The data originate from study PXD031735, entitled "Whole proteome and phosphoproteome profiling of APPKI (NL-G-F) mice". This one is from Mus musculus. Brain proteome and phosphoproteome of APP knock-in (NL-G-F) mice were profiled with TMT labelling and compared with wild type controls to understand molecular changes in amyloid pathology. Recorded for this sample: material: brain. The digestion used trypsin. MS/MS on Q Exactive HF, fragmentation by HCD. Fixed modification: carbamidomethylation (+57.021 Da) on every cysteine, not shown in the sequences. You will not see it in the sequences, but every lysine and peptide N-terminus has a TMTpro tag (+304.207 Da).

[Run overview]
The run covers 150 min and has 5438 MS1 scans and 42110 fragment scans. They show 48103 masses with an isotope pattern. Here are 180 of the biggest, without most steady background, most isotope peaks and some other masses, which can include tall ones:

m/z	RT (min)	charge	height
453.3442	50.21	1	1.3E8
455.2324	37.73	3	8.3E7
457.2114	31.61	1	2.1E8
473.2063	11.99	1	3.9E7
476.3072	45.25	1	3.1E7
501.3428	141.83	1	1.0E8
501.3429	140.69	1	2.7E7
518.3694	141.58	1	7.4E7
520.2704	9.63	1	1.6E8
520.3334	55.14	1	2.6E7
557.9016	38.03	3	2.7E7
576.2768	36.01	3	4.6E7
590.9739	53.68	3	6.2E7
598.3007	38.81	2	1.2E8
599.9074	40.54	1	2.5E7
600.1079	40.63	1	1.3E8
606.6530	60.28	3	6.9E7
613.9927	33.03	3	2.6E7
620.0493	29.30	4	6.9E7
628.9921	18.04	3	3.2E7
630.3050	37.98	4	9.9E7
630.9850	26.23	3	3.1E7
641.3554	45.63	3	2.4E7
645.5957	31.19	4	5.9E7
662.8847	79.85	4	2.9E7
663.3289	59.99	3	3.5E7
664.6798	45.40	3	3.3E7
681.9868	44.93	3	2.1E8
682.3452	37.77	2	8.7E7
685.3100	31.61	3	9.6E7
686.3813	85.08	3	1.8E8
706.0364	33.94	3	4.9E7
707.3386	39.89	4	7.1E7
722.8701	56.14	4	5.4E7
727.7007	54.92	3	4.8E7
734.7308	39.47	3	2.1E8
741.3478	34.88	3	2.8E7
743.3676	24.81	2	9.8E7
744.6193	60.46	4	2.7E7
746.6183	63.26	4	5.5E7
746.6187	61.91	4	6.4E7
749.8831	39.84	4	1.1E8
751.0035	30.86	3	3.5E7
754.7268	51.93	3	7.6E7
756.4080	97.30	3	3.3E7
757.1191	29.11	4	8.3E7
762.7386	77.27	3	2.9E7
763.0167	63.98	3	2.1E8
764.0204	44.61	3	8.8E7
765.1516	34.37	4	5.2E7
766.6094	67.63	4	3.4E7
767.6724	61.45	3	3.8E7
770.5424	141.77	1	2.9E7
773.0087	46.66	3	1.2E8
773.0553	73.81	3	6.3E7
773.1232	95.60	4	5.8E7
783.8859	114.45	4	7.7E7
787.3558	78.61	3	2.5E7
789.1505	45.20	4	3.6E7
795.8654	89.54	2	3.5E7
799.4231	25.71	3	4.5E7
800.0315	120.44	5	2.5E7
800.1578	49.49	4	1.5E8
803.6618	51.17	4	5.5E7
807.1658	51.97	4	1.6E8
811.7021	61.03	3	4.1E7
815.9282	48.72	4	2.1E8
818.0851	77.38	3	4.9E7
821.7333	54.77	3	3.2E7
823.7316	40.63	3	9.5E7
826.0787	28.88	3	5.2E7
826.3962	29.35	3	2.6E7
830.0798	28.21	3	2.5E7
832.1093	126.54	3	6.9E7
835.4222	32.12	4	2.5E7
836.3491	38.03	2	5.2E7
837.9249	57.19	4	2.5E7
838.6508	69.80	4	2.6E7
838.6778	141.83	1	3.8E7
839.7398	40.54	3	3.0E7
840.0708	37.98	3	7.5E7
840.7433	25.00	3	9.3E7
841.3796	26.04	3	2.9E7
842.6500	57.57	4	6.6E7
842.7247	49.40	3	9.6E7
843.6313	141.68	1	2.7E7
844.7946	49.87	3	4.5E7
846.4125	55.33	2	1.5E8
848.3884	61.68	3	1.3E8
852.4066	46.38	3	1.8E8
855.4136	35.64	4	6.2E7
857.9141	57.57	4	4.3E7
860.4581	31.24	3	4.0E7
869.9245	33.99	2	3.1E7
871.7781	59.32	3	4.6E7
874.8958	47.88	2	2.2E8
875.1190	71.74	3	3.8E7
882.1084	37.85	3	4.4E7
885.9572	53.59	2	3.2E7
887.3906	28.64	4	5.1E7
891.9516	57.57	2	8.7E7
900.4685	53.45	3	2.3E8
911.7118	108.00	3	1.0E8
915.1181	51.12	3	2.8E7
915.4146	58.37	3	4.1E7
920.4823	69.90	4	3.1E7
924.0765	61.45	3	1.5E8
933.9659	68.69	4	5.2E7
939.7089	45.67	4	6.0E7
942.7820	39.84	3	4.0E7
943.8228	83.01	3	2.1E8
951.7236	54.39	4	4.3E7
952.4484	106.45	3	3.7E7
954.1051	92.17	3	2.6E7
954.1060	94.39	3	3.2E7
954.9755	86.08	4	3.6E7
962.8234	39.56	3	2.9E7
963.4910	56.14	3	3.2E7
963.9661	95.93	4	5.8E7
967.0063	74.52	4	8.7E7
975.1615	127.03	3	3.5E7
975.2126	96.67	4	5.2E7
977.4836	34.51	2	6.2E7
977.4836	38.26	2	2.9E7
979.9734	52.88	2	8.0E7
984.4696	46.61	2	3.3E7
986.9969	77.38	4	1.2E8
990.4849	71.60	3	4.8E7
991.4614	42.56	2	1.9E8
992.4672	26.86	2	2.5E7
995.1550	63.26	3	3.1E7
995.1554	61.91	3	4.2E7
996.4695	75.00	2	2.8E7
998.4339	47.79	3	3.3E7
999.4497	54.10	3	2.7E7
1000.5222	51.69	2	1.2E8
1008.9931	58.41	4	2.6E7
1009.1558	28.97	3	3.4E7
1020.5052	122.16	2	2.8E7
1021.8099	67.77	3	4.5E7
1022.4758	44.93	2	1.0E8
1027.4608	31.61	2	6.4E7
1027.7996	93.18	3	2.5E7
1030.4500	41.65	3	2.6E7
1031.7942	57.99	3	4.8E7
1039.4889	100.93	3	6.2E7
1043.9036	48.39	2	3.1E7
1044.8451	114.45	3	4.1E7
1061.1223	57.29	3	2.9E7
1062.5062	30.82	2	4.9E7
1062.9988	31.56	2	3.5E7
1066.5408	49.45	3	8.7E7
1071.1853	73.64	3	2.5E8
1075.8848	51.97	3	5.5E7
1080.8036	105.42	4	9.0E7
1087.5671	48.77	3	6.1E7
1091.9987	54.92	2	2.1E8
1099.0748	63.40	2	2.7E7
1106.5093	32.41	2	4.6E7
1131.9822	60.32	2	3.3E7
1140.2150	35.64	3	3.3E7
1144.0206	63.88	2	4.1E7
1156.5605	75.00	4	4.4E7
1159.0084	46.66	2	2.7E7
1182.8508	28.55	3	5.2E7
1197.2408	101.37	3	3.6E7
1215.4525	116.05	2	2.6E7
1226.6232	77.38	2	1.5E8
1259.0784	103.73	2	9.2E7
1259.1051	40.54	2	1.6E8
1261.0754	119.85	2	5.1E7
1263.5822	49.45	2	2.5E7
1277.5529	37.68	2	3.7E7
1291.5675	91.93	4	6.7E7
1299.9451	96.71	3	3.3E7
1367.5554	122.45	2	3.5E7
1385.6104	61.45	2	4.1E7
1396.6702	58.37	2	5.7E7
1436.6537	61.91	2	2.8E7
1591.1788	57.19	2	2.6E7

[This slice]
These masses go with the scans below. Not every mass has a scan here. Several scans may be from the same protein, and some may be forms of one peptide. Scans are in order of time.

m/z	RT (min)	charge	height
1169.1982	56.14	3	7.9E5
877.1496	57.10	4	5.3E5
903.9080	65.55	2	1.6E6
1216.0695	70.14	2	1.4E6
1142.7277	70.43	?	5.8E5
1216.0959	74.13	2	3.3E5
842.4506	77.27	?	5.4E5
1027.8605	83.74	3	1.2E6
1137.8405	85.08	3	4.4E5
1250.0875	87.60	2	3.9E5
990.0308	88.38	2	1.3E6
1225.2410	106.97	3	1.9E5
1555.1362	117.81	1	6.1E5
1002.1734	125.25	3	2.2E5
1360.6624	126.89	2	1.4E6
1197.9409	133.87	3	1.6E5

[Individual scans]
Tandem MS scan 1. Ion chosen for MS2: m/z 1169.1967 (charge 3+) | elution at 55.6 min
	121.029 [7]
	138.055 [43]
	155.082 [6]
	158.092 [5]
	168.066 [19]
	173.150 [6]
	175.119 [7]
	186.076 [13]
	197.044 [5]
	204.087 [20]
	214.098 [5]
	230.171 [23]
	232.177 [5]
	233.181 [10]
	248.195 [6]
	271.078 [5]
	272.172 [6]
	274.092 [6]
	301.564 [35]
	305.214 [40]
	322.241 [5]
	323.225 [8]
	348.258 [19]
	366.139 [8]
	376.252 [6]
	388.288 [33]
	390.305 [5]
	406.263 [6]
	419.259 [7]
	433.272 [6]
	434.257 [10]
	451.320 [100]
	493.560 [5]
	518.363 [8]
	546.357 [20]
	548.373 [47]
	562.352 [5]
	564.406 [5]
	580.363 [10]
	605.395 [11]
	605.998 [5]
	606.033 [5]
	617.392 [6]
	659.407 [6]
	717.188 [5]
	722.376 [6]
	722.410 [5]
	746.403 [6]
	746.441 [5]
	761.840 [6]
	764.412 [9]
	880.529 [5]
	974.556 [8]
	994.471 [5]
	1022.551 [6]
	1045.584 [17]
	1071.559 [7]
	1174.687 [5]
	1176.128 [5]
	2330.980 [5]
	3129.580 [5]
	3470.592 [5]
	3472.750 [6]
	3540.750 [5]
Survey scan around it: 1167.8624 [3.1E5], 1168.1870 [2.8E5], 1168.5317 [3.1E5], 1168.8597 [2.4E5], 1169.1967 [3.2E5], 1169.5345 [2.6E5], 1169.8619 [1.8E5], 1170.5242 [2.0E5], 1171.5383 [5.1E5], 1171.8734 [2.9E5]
Possible identities: {"ETQTPLAT[Phospho]HQSEEDEEDEEM[Oxidation]VEPK": "60%", "ETQTPLATHQS[Phospho]EEDEEDEEM[Oxidation]VEPK": "30%"}
Same sequence; the site is what is uncertain.
From: Cytoplasmic dynein 1 intermediate chain 1 (Dync1i1, O88485)
Ion assignments, assuming the first: {"451.320": "y1", "548.373": "y2", "305.214": "cleaved tag", "1045.584": "b7", "434.257": "b1", "764.412": "b4", "974.556": "b6", "406.263": "a1", "659.407": "y3-H2O", "746.403": "b4-H2O"}

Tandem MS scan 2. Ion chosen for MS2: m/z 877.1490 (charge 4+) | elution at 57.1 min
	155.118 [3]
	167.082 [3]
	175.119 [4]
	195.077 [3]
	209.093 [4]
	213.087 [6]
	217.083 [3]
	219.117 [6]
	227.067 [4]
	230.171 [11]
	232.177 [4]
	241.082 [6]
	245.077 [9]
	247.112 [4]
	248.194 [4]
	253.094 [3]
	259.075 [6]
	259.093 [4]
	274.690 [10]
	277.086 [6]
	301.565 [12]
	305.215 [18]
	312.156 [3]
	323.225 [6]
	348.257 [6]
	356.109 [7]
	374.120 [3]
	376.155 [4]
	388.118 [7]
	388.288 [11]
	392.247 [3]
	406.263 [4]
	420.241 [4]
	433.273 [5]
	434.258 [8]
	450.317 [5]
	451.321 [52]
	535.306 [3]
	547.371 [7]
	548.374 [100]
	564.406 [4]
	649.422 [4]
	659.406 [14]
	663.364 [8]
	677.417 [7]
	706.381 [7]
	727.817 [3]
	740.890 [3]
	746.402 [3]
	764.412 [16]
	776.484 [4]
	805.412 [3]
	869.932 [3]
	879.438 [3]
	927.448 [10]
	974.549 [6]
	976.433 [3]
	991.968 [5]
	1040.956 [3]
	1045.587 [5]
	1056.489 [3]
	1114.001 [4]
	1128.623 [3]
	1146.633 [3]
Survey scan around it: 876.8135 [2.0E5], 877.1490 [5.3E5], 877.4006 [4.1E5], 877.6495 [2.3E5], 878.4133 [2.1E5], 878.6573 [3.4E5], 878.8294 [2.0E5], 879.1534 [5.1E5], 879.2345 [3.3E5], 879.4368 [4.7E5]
Possible identities: {"ETQTPLATHQS[Phospho]EEDEEDEEM[Oxidation]VEPK": "98%"}
From: Cytoplasmic dynein 1 intermediate chain 1 (Dync1i1, O88485)
Ion assignments: {"548.374": "y2", "451.321": "y1", "305.215": "cleaved tag", "764.412": "b4", "659.406": "y3-H2O", "927.448": "b14-H3PO4^2", "274.690": "y2^2", "245.077": "int ED", "663.364": "b3", "434.258": "b1", "706.381": "b10^2", "356.109": "int EED-H2O", "677.417": "y3", "277.086": "int EM[Oxidation]", "241.082": "int EE-H2O", "219.117": "int M[Oxidation]V-CO", "974.549": "b6", "259.075": "int EM[Oxidation]-H2O", "1045.587": "b7", "991.968": "b15-H3PO4^2", "247.112": "int M[Oxidation]V", "1114.001": "b17-H3PO4^2", "376.155": "int EM[Oxidation]V", "227.067": "int ED-H2O", "776.484": "y4", "259.093": "int EE", "406.263": "a1", "535.306": "b2", "869.932": "b13-H3PO4^2", "746.402": "b4-H2O", "1056.489": "b16-H3PO4^2", "217.083": "int ED-CO", "1146.633": "b8", "740.890": "b11-H3PO4^2", "1040.956": "b15^2", "805.412": "b12-H3PO4^2", "976.433": "b14^2", "1128.623": "b8-H2O", "374.120": "int EED"}

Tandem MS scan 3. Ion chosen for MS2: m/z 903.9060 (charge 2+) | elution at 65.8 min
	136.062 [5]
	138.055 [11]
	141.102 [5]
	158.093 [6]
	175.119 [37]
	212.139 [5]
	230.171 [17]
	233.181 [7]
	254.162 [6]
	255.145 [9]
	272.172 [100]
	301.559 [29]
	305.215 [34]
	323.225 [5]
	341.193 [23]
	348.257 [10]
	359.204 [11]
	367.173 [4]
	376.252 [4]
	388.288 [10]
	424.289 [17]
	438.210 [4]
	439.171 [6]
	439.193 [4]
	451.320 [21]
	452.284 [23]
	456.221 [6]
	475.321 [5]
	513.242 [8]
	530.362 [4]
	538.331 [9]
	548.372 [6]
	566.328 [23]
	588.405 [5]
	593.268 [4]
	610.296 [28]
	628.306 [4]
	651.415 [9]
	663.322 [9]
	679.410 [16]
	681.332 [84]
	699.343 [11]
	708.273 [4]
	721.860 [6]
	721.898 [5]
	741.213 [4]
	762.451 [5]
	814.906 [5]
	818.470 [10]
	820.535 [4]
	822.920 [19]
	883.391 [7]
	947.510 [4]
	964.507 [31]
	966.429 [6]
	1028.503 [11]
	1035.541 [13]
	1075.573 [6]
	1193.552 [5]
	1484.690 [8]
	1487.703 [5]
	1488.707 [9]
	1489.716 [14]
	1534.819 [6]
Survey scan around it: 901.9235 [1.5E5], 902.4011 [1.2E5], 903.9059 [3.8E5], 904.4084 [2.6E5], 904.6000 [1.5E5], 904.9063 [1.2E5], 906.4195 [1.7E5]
Possible identities: {"FNLM[Oxidation]SDAPGDS[Phospho]PR": "99%"}
From: Protocadherin 1 (Pcdh1, F7BJK1)
Ion assignments: {"272.172": "y2", "681.332": "y7-H3PO4", "175.119": "y1", "305.215": "cleaved tag", "964.507": "b6-CH4SO", "610.296": "y6-H3PO4", "566.328": "b2", "341.193": "y3-H3PO4", "452.284": "b1", "424.289": "a1", "679.410": "b3", "1035.541": "b7-CH4SO", "1028.503": "b6", "255.145": "y2-NH3", "651.415": "a3", "538.331": "a2", "513.242": "y5-H3PO4", "883.391": "y9-H3PO4", "439.171": "y3", "254.162": "y2-H2O", "456.221": "y4-H3PO4", "158.093": "y1-NH3", "762.451": "b4-CH4SO", "708.273": "y6"}

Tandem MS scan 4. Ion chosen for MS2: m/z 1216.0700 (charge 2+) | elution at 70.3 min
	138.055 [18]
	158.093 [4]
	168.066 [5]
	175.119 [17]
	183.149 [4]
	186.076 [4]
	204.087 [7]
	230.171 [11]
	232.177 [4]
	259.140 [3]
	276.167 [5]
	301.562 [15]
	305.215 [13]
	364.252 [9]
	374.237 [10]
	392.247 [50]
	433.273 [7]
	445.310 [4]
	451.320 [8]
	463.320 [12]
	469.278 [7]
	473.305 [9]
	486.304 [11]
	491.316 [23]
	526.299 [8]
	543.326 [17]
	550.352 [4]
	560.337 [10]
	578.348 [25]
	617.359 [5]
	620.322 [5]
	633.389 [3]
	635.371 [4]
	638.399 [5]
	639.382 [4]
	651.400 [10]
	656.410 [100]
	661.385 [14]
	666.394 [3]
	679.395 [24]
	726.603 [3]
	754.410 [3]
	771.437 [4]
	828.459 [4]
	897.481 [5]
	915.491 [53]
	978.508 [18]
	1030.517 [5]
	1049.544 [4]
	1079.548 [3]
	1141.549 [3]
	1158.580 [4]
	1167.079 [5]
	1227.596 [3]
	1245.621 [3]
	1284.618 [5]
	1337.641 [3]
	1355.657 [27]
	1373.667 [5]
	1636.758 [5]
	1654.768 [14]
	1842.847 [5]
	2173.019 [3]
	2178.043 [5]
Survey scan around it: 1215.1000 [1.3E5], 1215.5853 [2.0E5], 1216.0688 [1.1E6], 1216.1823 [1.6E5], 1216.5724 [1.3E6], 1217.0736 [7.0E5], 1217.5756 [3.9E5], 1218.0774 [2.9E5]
Possible identities: {"SVSTPSDAGS[Phospho]QDSGDLGPLTR": "99%"}
From: Cytoplasmic dynein 1 intermediate chain 1 (Dync1i1, O88485)
Ion assignments: {"656.410": "y6", "915.491": "y9", "392.247": "b1", "1355.657": "y14-H3PO4", "578.348": "b3", "679.395": "b4", "491.316": "b2", "978.508": "b7", "175.119": "y1", "543.326": "y5", "661.385": "b4-H2O", "1654.768": "y17-H3PO4", "305.215": "cleaved tag", "463.320": "a2", "486.304": "y4", "560.337": "b3-H2O", "651.400": "a4", "473.305": "b2-H2O", "364.252": "a1", "526.299": "y5-NH3", "469.278": "y4-NH3", "1284.618": "y13-H3PO4", "276.167": "y2", "1842.847": "y19-H3PO4", "638.399": "y6-H2O", "897.481": "y9-H2O", "1030.517": "y10", "1167.079": "precursor-H3PO4^2", "1158.580": "y11", "771.437": "y7", "158.093": "y1-NH3", "639.382": "y6-NH3", "828.459": "y8", "550.352": "a3", "1049.544": "b8", "1227.596": "y12-H3PO4", "259.140": "y2-NH3", "1141.549": "y11-NH3", "754.410": "y7-NH3"}

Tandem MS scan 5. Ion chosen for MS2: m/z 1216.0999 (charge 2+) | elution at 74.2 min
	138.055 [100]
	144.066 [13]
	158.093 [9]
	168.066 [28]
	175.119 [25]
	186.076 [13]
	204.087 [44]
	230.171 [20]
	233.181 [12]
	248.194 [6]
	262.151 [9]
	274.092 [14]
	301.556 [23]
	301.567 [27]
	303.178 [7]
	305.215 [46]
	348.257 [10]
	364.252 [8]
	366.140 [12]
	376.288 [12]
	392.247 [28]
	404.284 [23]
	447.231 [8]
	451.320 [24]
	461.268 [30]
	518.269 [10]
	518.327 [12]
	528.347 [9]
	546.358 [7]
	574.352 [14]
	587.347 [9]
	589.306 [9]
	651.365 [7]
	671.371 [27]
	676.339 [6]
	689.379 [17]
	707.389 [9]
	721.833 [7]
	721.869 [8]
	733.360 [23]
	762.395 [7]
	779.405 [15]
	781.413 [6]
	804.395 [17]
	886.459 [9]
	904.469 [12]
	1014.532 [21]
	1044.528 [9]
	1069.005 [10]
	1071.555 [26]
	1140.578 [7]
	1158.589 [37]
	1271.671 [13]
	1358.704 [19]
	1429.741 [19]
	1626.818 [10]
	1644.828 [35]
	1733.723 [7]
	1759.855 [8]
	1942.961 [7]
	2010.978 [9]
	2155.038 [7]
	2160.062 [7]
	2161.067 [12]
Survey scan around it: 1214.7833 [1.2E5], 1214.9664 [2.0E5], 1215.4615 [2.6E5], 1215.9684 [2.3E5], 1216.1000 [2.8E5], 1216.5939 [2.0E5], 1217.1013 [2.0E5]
Possible identities: {"SS[Phospho]IDSQASLSGPLAGSAAGSGAR": "95%"}
From: Coiled-coil domain-containing protein 85C (Ccdc85c, E9Q6B2)
Ion assignments: {"305.215": "cleaved tag", "1158.589": "y14", "1644.828": "y19", "461.268": "b2-H3PO4", "392.247": "b1", "1071.555": "y13", "175.119": "y1", "733.360": "y9", "1014.532": "y12", "1429.741": "y17", "1358.704": "y16", "689.379": "b4-H3PO4", "804.395": "y10", "779.405": "y18^2", "574.352": "b3-H3PO4", "1271.671": "y15", "904.469": "b6-H3PO4", "1626.818": "y19-H2O", "518.269": "y6", "158.093": "y1-NH3", "589.306": "y7", "447.231": "y5", "364.252": "a1", "1759.855": "y20", "303.178": "y3", "1140.578": "y14-H2O", "676.339": "y8"}

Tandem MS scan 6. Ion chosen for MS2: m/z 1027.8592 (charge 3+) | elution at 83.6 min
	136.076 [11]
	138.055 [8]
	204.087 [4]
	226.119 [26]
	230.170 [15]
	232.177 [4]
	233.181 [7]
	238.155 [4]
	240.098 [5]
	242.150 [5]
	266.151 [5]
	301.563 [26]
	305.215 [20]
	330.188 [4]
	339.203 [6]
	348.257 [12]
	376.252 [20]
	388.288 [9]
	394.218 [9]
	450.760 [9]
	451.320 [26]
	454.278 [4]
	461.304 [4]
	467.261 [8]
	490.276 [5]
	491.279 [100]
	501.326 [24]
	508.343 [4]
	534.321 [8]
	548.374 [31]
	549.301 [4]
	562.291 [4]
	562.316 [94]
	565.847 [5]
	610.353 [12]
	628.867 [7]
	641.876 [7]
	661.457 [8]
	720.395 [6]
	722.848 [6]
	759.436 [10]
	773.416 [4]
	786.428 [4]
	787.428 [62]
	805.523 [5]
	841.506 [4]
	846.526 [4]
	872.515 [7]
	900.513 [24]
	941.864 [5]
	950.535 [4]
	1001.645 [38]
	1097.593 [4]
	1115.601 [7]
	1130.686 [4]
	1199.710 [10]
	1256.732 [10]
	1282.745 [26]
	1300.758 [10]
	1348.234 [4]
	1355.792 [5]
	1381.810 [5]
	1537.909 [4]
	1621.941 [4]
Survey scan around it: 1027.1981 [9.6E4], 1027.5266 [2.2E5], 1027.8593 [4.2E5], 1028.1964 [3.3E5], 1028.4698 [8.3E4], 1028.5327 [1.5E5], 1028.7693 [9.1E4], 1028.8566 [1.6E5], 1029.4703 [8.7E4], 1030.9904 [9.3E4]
Possible identities: {"ADAPQIQSSTS[Phospho]LVTS[Phospho]EPVTRPK via the M+1 peak": "25%", "ADAPQIQSST[Phospho]SLVTS[Phospho]EPVTRPK via the M+1 peak": "25%", "ADAPQIQS[Phospho]STSLVTS[Phospho]EPVTRPK via the M+1 peak": "20%", "ADAPQIQSS[Phospho]TSLVTS[Phospho]EPVTRPK via the M+1 peak": "15%"}
Same sequence; the site is what is uncertain.
From: Friend virus susceptibility protein 1 (Fv1, P70213)
Ion assignments, assuming the first: {"491.279": "b2", "562.316": "b3", "787.428": "b5", "1001.645": "y6", "548.374": "y2", "226.119": "int PQ", "451.320": "y1", "501.326": "y6^2", "900.513": "b6", "305.215": "cleaved tag", "376.252": "b1", "348.257": "a1", "1300.758": "y9-H3PO4", "1199.710": "y8-H3PO4", "759.436": "a5", "534.321": "a3", "467.261": "int PQIQ", "872.515": "a6", "1115.601": "b8", "339.203": "int PQI", "242.150": "int QI", "805.523": "y4", "565.847": "y7^2", "454.278": "int PVTR", "1097.593": "b8-H2O", "1130.686": "y7"}

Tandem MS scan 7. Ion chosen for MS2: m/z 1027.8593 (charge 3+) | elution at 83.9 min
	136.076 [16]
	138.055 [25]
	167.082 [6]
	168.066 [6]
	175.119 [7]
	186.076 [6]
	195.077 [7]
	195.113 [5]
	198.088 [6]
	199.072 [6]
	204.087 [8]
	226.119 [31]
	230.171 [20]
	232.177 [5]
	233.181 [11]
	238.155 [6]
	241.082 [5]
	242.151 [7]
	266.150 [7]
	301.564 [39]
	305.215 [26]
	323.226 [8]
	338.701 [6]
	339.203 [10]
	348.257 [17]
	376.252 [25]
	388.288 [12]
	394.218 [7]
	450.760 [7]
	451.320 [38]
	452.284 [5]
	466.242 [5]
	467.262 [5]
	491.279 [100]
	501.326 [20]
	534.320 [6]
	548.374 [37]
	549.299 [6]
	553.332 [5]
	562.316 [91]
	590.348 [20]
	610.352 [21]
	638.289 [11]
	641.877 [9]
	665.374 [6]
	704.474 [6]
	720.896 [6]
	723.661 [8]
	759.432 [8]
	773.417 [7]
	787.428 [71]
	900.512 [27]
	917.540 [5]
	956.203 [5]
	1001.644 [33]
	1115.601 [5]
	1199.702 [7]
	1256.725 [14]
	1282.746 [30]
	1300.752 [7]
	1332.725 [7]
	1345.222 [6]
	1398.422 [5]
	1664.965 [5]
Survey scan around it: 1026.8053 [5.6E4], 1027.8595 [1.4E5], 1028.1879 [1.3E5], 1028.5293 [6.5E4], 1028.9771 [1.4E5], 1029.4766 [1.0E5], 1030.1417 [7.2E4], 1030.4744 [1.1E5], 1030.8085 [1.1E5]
Possible identities: {"ADAPQIQSSTS[Phospho]LVTS[Phospho]EPVTRPK via the M+1 peak": "25%", "ADAPQIQSS[Phospho]TSLVTS[Phospho]EPVTRPK via the M+1 peak": "20%", "ADAPQIQSST[Phospho]SLVTS[Phospho]EPVTRPK via the M+1 peak": "15%", "ADAPQIQS[Phospho]STSLVTS[Phospho]EPVTRPK via the M+1 peak": "15%", "none of these": "25%"}
Same sequence; the site is what is uncertain.
From: Friend virus susceptibility protein 1 (Fv1, P70213), if the peptide is right
Ion assignments, assuming the first: {"491.279": "b2", "562.316": "b3", "787.428": "b5", "451.320": "y1", "548.374": "y2", "1001.644": "y6", "226.119": "int PQ", "900.512": "b6", "305.215": "cleaved tag", "376.252": "b1", "501.326": "y6^2", "348.257": "a1", "339.203": "int PQI", "759.432": "a5", "1300.752": "y9-H3PO4", "1199.702": "y8-H3PO4", "242.151": "int QI", "704.474": "y3", "534.320": "a3", "1115.601": "b8", "467.262": "int PQIQ"}

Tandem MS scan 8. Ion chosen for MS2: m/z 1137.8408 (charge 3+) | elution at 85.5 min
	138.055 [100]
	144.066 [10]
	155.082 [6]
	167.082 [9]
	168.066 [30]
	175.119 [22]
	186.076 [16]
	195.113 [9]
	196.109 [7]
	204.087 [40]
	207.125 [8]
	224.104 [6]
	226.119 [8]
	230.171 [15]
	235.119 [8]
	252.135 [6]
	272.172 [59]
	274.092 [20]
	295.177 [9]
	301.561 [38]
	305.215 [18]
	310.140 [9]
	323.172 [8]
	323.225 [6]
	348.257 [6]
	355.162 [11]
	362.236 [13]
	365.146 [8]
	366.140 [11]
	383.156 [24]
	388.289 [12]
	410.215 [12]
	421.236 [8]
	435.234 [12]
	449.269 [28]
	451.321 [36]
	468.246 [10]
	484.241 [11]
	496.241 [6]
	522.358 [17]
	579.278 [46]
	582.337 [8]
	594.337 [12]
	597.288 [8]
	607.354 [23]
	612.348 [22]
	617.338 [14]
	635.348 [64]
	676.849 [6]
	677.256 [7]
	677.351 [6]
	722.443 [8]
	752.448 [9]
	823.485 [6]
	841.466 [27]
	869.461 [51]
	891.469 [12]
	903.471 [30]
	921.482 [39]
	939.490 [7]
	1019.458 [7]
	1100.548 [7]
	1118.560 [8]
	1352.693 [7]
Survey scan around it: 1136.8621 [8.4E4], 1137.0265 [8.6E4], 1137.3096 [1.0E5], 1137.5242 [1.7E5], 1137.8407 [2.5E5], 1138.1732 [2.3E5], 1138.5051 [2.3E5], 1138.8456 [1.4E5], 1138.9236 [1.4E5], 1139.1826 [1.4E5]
Possible identities: {"GSWPHPTGLDGGSGETQEAGS[Phospho]PPDLASS[Phospho]PR": "60%", "GSWPHPTGLDGGSGETQEAGS[Phospho]PPDLAS[Phospho]SPR": "10%", "GSWPHPTGLDGGS[Phospho]GETQEAGSPPDLASS[Phospho]PR": "10%", "GSWPHPTGLDGGSGET[Phospho]QEAGSPPDLASS[Phospho]PR": "5%", "none of these": "15%"}
Same sequence; the site is what is uncertain.
From: Transmembrane protein 200C (Tmem200c, J3QK46)
Ion assignments, assuming the first: {"635.348": "b3", "272.172": "y2", "869.461": "b5", "921.482": "y9-H3PO4", "449.269": "b2", "841.466": "a5", "607.354": "a3", "612.348": "y6-H3PO4", "175.119": "y1", "305.215": "cleaved tag", "617.338": "b3-H2O", "362.236": "b1", "435.234": "b5^2", "484.241": "int PTGLD", "310.140": "int PPD", "1352.693": "b10", "1019.458": "y9", "677.351": "b10^2 13C", "676.849": "b10^2"}

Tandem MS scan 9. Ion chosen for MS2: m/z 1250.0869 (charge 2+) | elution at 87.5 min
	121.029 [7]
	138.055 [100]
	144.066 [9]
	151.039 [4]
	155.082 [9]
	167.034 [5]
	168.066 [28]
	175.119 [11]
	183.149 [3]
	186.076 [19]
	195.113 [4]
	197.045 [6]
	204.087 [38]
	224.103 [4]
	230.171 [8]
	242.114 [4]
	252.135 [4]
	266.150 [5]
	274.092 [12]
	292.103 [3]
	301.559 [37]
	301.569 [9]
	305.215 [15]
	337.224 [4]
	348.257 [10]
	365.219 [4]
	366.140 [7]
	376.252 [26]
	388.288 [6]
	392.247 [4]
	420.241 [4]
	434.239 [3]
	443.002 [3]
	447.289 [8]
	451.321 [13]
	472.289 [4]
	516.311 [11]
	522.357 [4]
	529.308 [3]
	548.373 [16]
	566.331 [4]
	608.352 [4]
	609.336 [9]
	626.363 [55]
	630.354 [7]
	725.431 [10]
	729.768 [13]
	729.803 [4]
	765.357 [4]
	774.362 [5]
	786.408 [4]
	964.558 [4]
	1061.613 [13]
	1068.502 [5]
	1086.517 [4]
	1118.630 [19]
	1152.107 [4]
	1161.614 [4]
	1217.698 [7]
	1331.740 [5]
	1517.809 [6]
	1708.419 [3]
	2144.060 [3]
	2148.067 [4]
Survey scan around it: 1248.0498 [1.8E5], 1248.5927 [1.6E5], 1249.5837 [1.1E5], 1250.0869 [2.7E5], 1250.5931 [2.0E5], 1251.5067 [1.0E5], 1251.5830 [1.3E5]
Possible identities: {"AAS[Phospho]GGSS[Phospho]GENVGPPAAVPGPLSR": "60%", "AAS[Phospho]GGS[Phospho]SGENVGPPAAVPGPLSR": "40%"}
Same sequence; the site is what is uncertain.
From: Isoform 2 of Serine/threonine-protein kinase TAO2 (Taok2, Q6ZQ29-2) (or a close relative)
Ion assignments, assuming the first: {"626.363": "y6", "376.252": "b1", "1118.630": "y12", "305.215": "cleaved tag", "1061.613": "y11", "175.119": "y1", "516.311": "b3-H3PO4", "348.257": "a1", "725.431": "y7", "609.336": "y6-NH3", "447.289": "b2", "1217.698": "y13", "630.354": "b5-H3PO4", "1517.809": "y16", "266.150": "int PPA", "1331.740": "y14", "608.352": "y6-H2O", "964.558": "y10", "252.135": "int GPP", "472.289": "y4", "365.219": "int PGPL", "529.308": "y5"}

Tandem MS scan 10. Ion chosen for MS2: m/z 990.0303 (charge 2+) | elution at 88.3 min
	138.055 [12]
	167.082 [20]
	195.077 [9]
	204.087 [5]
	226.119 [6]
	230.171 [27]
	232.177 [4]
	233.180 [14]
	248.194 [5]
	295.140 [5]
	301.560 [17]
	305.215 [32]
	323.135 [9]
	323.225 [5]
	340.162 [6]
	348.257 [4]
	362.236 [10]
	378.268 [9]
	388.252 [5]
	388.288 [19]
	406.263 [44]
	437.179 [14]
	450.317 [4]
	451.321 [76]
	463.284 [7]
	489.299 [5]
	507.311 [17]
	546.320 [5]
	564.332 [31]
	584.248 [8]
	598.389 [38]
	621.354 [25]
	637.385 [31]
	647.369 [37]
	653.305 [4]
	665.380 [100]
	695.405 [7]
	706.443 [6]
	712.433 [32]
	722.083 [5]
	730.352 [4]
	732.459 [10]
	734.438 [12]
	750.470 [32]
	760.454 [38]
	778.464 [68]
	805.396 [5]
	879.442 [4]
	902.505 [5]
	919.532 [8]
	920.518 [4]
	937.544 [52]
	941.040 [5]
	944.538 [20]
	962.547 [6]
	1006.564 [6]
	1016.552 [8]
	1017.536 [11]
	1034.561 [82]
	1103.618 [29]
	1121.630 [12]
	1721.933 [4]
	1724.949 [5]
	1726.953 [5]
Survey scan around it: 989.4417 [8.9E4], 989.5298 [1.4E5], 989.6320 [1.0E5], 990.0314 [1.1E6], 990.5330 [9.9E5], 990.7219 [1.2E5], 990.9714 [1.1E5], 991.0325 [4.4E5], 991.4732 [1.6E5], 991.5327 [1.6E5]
Possible identities: {"TTGTLPS[Phospho]PQNFK": "99%"}
From: MAGUK p55 subfamily member 3 (Mpp3, O88910)
Ion assignments: {"665.380": "b4", "451.321": "y1", "778.464": "b5", "937.544": "y5", "406.263": "b1", "760.454": "b5-H2O", "598.389": "y2", "647.369": "b4-H2O", "305.215": "cleaved tag", "712.433": "y3", "750.470": "a5", "564.332": "b3", "637.385": "a4", "1103.618": "y7-H3PO4", "944.538": "b7-H3PO4", "507.311": "b2", "378.268": "a1", "695.405": "y3-NH3", "226.119": "int PQ", "1006.564": "y6-H3PO4", "340.162": "int PQN", "489.299": "b2-H2O", "546.320": "b3-H2O", "941.040": "precursor-H3PO4^2", "920.518": "y5-NH3"}

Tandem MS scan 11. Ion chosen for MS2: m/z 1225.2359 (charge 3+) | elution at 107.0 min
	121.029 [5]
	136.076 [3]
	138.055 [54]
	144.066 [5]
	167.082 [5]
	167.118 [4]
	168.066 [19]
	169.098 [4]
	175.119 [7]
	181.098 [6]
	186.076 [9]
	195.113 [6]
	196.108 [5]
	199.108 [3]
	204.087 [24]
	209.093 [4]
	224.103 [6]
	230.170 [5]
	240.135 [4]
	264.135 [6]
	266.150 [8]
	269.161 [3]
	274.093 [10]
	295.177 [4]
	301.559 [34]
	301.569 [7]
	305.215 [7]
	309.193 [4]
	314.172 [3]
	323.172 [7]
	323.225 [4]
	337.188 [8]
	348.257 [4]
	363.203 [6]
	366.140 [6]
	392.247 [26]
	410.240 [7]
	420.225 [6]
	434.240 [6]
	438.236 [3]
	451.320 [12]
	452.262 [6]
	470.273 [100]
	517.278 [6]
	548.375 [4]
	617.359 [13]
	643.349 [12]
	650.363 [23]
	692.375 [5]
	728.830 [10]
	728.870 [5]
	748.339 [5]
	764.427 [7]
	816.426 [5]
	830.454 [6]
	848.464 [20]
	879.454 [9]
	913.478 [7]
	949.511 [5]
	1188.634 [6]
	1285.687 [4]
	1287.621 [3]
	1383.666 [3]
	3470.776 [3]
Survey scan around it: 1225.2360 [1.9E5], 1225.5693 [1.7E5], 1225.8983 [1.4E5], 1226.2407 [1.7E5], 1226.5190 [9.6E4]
Possible identities: {"SPGAFDM[Oxidation]SGVGGSLAESVGS[Phospho]PPPAATPTPT[Phospho]PPTR": "35%", "SPGAFDM[Oxidation]S[Phospho]GVGGSLAESVGSPPPAATPTPT[Phospho]PPTR": "25%", "SPGAFDM[Oxidation]SGVGGS[Phospho]LAESVGSPPPAATPTPT[Phospho]PPTR": "15%", "SPGAFDM[Oxidation]SGVGGSLAES[Phospho]VGSPPPAATPTPT[Phospho]PPTR": "10%"}
Same sequence; the site is what is uncertain.
From: Epsin-1 (Epn1, Q80VP1)
Ion assignments, assuming the first: {"470.273": "y4", "392.247": "b1", "650.363": "y6-H3PO4", "848.464": "y8-H3PO4", "617.359": "b4", "643.349": "y13-H3PO4^2", "879.454": "b6", "266.150": "int PPA", "337.188": "int PPAA", "764.427": "b5", "305.215": "cleaved tag", "175.119": "y1", "1188.634": "y12-H3PO4", "363.203": "int PPPA", "434.240": "int PPPAA", "452.262": "y4-H2O", "949.511": "y9-H3PO4", "748.339": "y6", "1285.687": "y13-H3PO4", "240.135": "int PAA", "314.172": "int LAE", "1383.666": "b12", "438.236": "int PPAAT"}

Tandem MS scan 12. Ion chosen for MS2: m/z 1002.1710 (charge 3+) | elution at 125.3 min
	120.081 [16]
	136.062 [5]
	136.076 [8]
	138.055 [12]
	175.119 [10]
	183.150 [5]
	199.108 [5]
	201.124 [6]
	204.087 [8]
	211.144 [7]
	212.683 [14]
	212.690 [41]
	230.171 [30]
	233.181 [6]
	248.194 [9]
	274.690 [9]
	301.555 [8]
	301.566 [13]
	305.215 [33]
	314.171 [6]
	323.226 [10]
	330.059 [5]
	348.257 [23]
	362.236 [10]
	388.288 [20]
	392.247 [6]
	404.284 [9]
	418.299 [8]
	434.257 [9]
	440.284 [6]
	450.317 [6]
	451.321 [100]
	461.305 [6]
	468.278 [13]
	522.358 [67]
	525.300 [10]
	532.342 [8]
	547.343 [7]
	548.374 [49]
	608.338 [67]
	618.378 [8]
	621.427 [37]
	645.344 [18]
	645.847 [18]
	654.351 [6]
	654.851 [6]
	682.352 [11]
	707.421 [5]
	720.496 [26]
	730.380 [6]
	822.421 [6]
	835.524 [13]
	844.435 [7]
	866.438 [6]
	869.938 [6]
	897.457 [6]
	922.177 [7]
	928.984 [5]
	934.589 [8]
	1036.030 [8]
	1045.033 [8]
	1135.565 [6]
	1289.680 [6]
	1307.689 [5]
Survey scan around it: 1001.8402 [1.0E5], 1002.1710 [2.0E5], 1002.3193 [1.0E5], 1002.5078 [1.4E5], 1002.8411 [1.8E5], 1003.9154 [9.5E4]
Possible identities: {"GYT[Phospho]PLREADTSVES[Phospho]VVDVVAK via the M+1 peak": "40%", "GYT[Phospho]PLREADTS[Phospho]VESVVDVVAK via the M+1 peak": "35%", "GYT[Phospho]PLREADT[Phospho]SVESVVDVVAK via the M+1 peak": "25%"}
Same sequence; the site is what is uncertain.
From: Transmembrane protein 200C (Tmem200c, J3QK46)
Ion assignments, assuming the first: {"451.321": "y1", "522.358": "y2", "608.338": "b3-H3PO4", "621.427": "y3", "305.215": "cleaved tag", "720.496": "y4", "645.847": "b9-H3PO4^2 13C", "645.344": "b9-H3PO4^2", "835.524": "y5", "682.352": "int PLREAD", "362.236": "b1", "525.300": "b2", "934.589": "y6", "136.076": "Imm-Y", "211.144": "int PL", "866.438": "y13^2", "314.171": "int VVD", "1289.680": "b9-H3PO4", "183.150": "int PL-CO"}

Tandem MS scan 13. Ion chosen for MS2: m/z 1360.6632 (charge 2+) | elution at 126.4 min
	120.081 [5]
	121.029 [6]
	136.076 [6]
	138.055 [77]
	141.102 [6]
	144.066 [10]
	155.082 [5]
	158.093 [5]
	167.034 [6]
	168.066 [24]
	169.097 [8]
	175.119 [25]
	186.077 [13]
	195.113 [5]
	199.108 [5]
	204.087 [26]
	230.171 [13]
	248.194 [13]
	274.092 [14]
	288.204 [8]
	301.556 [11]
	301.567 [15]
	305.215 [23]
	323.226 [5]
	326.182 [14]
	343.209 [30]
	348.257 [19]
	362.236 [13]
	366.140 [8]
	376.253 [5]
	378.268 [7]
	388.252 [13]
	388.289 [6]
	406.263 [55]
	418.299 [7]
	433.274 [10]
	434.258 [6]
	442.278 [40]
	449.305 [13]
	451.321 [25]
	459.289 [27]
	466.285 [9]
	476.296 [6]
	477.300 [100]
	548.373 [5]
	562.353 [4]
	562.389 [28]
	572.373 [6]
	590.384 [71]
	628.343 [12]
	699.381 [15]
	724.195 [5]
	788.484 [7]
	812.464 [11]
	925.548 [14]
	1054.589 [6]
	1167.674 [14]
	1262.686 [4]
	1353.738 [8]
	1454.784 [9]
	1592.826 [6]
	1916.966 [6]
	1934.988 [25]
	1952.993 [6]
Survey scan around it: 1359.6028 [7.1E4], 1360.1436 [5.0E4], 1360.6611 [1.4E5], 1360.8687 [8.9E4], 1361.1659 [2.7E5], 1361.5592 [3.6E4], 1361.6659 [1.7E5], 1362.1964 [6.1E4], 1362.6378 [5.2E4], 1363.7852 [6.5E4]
Possible identities: {"TALPTS[Phospho]GSS[Phospho]TGELELLAGEVPAR": "45%", "TALPTS[Phospho]GS[Phospho]STGELELLAGEVPAR": "30%", "TALPTSGS[Phospho]S[Phospho]TGELELLAGEVPAR": "15%"}
Same sequence; the site is what is uncertain.
From: Epsin-1 (Epn1, Q80VP1)
Ion assignments, assuming the first: {"477.300": "b2", "590.384": "b3", "406.263": "b1", "442.278": "y4", "343.209": "y3", "562.389": "a3", "459.289": "b2-H2O", "175.119": "y1", "305.215": "cleaved tag", "699.381": "y7", "326.182": "y3-NH3", "1167.674": "y11", "925.548": "y9", "449.305": "a2", "628.343": "y6", "812.464": "y8", "1454.784": "y14", "169.097": "int PA", "1353.738": "y13", "378.268": "a1", "788.484": "b5", "572.373": "b3-H2O", "1054.589": "y10", "141.102": "int PA-CO", "199.108": "int PT", "158.093": "y1-NH3"}

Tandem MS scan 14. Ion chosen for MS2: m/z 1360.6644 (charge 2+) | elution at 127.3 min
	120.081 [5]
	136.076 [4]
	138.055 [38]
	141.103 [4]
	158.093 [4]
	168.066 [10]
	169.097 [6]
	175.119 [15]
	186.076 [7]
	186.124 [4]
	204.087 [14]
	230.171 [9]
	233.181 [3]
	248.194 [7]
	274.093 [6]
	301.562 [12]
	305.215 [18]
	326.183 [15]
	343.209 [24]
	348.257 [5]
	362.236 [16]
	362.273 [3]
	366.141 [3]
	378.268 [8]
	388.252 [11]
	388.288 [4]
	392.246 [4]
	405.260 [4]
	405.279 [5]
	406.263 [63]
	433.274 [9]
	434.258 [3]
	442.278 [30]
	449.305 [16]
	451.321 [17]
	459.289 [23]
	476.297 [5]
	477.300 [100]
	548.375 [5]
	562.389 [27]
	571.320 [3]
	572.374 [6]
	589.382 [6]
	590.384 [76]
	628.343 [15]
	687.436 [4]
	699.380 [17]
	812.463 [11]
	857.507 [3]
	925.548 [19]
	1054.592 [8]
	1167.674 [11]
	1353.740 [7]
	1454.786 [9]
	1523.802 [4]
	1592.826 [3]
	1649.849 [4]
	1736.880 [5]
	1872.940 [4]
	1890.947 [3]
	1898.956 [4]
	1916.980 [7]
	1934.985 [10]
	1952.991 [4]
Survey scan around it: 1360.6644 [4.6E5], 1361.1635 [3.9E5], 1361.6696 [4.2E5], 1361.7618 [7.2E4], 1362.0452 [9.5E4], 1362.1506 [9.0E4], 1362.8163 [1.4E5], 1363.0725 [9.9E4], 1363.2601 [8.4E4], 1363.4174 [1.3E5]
Possible identities: {"TALPTS[Phospho]GSS[Phospho]TGELELLAGEVPAR": "30%", "TALPT[Phospho]SGSS[Phospho]TGELELLAGEVPAR": "25%", "TALPTSGS[Phospho]S[Phospho]TGELELLAGEVPAR": "15%", "TALPTS[Phospho]GS[Phospho]STGELELLAGEVPAR": "10%", "none of these": "20%"}
Same sequence; the site is what is uncertain.
From: Epsin-1 (Epn1, Q80VP1)
Ion assignments, assuming the first: {"477.300": "b2", "590.384": "b3", "406.263": "b1", "442.278": "y4", "562.389": "a3", "343.209": "y3", "459.289": "b2-H2O", "925.548": "y9", "305.215": "cleaved tag", "699.380": "y7", "449.305": "a2", "326.183": "y3-NH3", "628.343": "y6", "175.119": "y1", "812.463": "y8", "1167.674": "y11", "1454.786": "y14", "378.268": "a1", "1054.592": "y10", "1353.740": "y13", "572.374": "b3-H2O", "169.097": "int PA", "141.103": "int PA-CO", "158.093": "y1-NH3", "687.436": "b4", "1523.802": "y15-H3PO4", "857.507": "b6-H3PO4", "571.320": "y5"}

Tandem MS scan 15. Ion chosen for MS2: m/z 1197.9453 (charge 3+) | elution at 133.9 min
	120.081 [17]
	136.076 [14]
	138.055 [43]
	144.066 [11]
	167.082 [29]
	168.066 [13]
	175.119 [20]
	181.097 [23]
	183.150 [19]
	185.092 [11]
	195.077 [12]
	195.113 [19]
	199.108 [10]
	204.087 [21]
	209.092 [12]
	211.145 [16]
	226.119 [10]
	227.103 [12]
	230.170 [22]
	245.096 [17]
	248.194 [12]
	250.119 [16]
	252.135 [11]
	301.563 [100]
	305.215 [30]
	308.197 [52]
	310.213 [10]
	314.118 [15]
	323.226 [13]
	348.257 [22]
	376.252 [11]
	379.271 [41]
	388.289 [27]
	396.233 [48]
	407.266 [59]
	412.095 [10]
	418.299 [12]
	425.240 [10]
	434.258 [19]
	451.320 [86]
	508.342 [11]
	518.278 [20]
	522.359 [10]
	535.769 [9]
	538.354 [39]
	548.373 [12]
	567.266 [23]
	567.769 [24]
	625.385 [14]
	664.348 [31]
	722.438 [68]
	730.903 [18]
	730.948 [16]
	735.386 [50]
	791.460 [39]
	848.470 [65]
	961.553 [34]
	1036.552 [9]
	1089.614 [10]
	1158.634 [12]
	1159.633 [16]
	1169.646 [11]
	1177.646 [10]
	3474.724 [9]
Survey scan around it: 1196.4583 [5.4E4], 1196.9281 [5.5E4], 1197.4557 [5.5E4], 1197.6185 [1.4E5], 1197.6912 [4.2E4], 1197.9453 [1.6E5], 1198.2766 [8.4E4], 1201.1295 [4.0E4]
Possible identities: {"ETEALLQSIGIS[Phospho]PEPPLVPTPM[Oxidation]S[Phospho]PSSK via the M+2 peak": "35%", "ETEALLQSIGISPEPPLVPT[Phospho]PM[Oxidation]S[Phospho]PSSK via the M+2 peak": "30%", "ETEALLQS[Phospho]IGISPEPPLVPTPM[Oxidation]S[Phospho]PSSK via the M+2 peak": "25%"}
Same sequence; the site is what is uncertain.
From: Cytoplasmic dynein 1 intermediate chain 1 (Dync1i1, O88485)
Ion assignments, assuming the first: {"451.320": "y1", "722.438": "y4", "848.470": "b5", "407.266": "int PPLV", "308.197": "int PPL", "735.386": "b4", "396.233": "y5-H3PO4^2", "791.460": "y5-H3PO4", "538.354": "y2", "961.553": "b6", "664.348": "b3", "305.215": "cleaved tag", "567.769": "y7^2 13C", "567.266": "y7^2", "518.278": "y7-H3PO4^2", "434.258": "b1", "1159.633": "b8-H2O 13C", "625.385": "y3", "1158.634": "b8-H2O", "412.095": "int PM[Oxidation]S[Phospho]", "1089.614": "b7", "310.213": "int PLV"}

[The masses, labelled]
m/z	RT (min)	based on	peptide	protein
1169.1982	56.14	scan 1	ETQTPLAT[Phospho]HQSEEDEEDEEM[Oxidation]VEPK (site uncertain)	Dync1i1
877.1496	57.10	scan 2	ETQTPLATHQS[Phospho]EEDEEDEEM[Oxidation]VEPK	Dync1i1
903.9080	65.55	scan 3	FNLM[Oxidation]SDAPGDS[Phospho]PR	Pcdh1
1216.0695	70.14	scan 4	SVSTPSDAGS[Phospho]QDSGDLGPLTR	Dync1i1
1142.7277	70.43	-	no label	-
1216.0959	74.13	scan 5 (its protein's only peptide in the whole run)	SS[Phospho]IDSQASLSGPLAGSAAGSGAR	Ccdc85c (rests on one peptide)
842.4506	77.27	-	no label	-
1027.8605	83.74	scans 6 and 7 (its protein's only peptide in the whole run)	ADAPQIQSSTS[Phospho]LVTS[Phospho]EPVTRPK via the M+1 peak (site uncertain)	Fv1 (rests on one peptide)
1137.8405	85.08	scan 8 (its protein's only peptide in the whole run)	GSWPHPTGLDGGSGETQEAGS[Phospho]PPDLASS[Phospho]PR (site uncertain)	Tmem200c (rests on one peptide)
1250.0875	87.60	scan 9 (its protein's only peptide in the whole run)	AAS[Phospho]GGSS[Phospho]GENVGPPAAVPGPLSR (site uncertain)	Taok2 (or a close relative) (rests on one peptide)
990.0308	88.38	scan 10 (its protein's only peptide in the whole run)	TTGTLPS[Phospho]PQNFK	Mpp3 (rests on one peptide)
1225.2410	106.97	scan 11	SPGAFDM[Oxidation]SGVGGSLAESVGS[Phospho]PPPAATPTPT[Phospho]PPTR (site uncertain)	Epn1
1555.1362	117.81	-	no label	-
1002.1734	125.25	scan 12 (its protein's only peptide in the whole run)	GYT[Phospho]PLREADTSVES[Phospho]VVDVVAK via the M+1 peak (site uncertain)	Tmem200c (rests on one peptide)
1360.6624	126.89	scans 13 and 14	TALPTS[Phospho]GSS[Phospho]TGELELLAGEVPAR (site uncertain)	Epn1
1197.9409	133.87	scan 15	ETEALLQSIGIS[Phospho]PEPPLVPTPM[Oxidation]S[Phospho]PSSK via the M+2 peak (site uncertain)	Dync1i1

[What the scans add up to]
- Scans 1, 2, 4 and 15: 3 peptides of Cytoplasmic dynein 1 intermediate chain 1 (Dync1i1, O88485). These scans cover residues 58-105 and 152-175 of its 628 residues.
- Scans 8 and 12: 2 peptides of Transmembrane protein 200C (Tmem200c, J3QK46). These scans cover residues 290-319 and 553-573 of its 637 residues.
- Scans 11, 13 and 14: 2 peptides of Epsin-1 (Epn1, Q80VP1). These scans cover residues 411-467 of its 575 residues.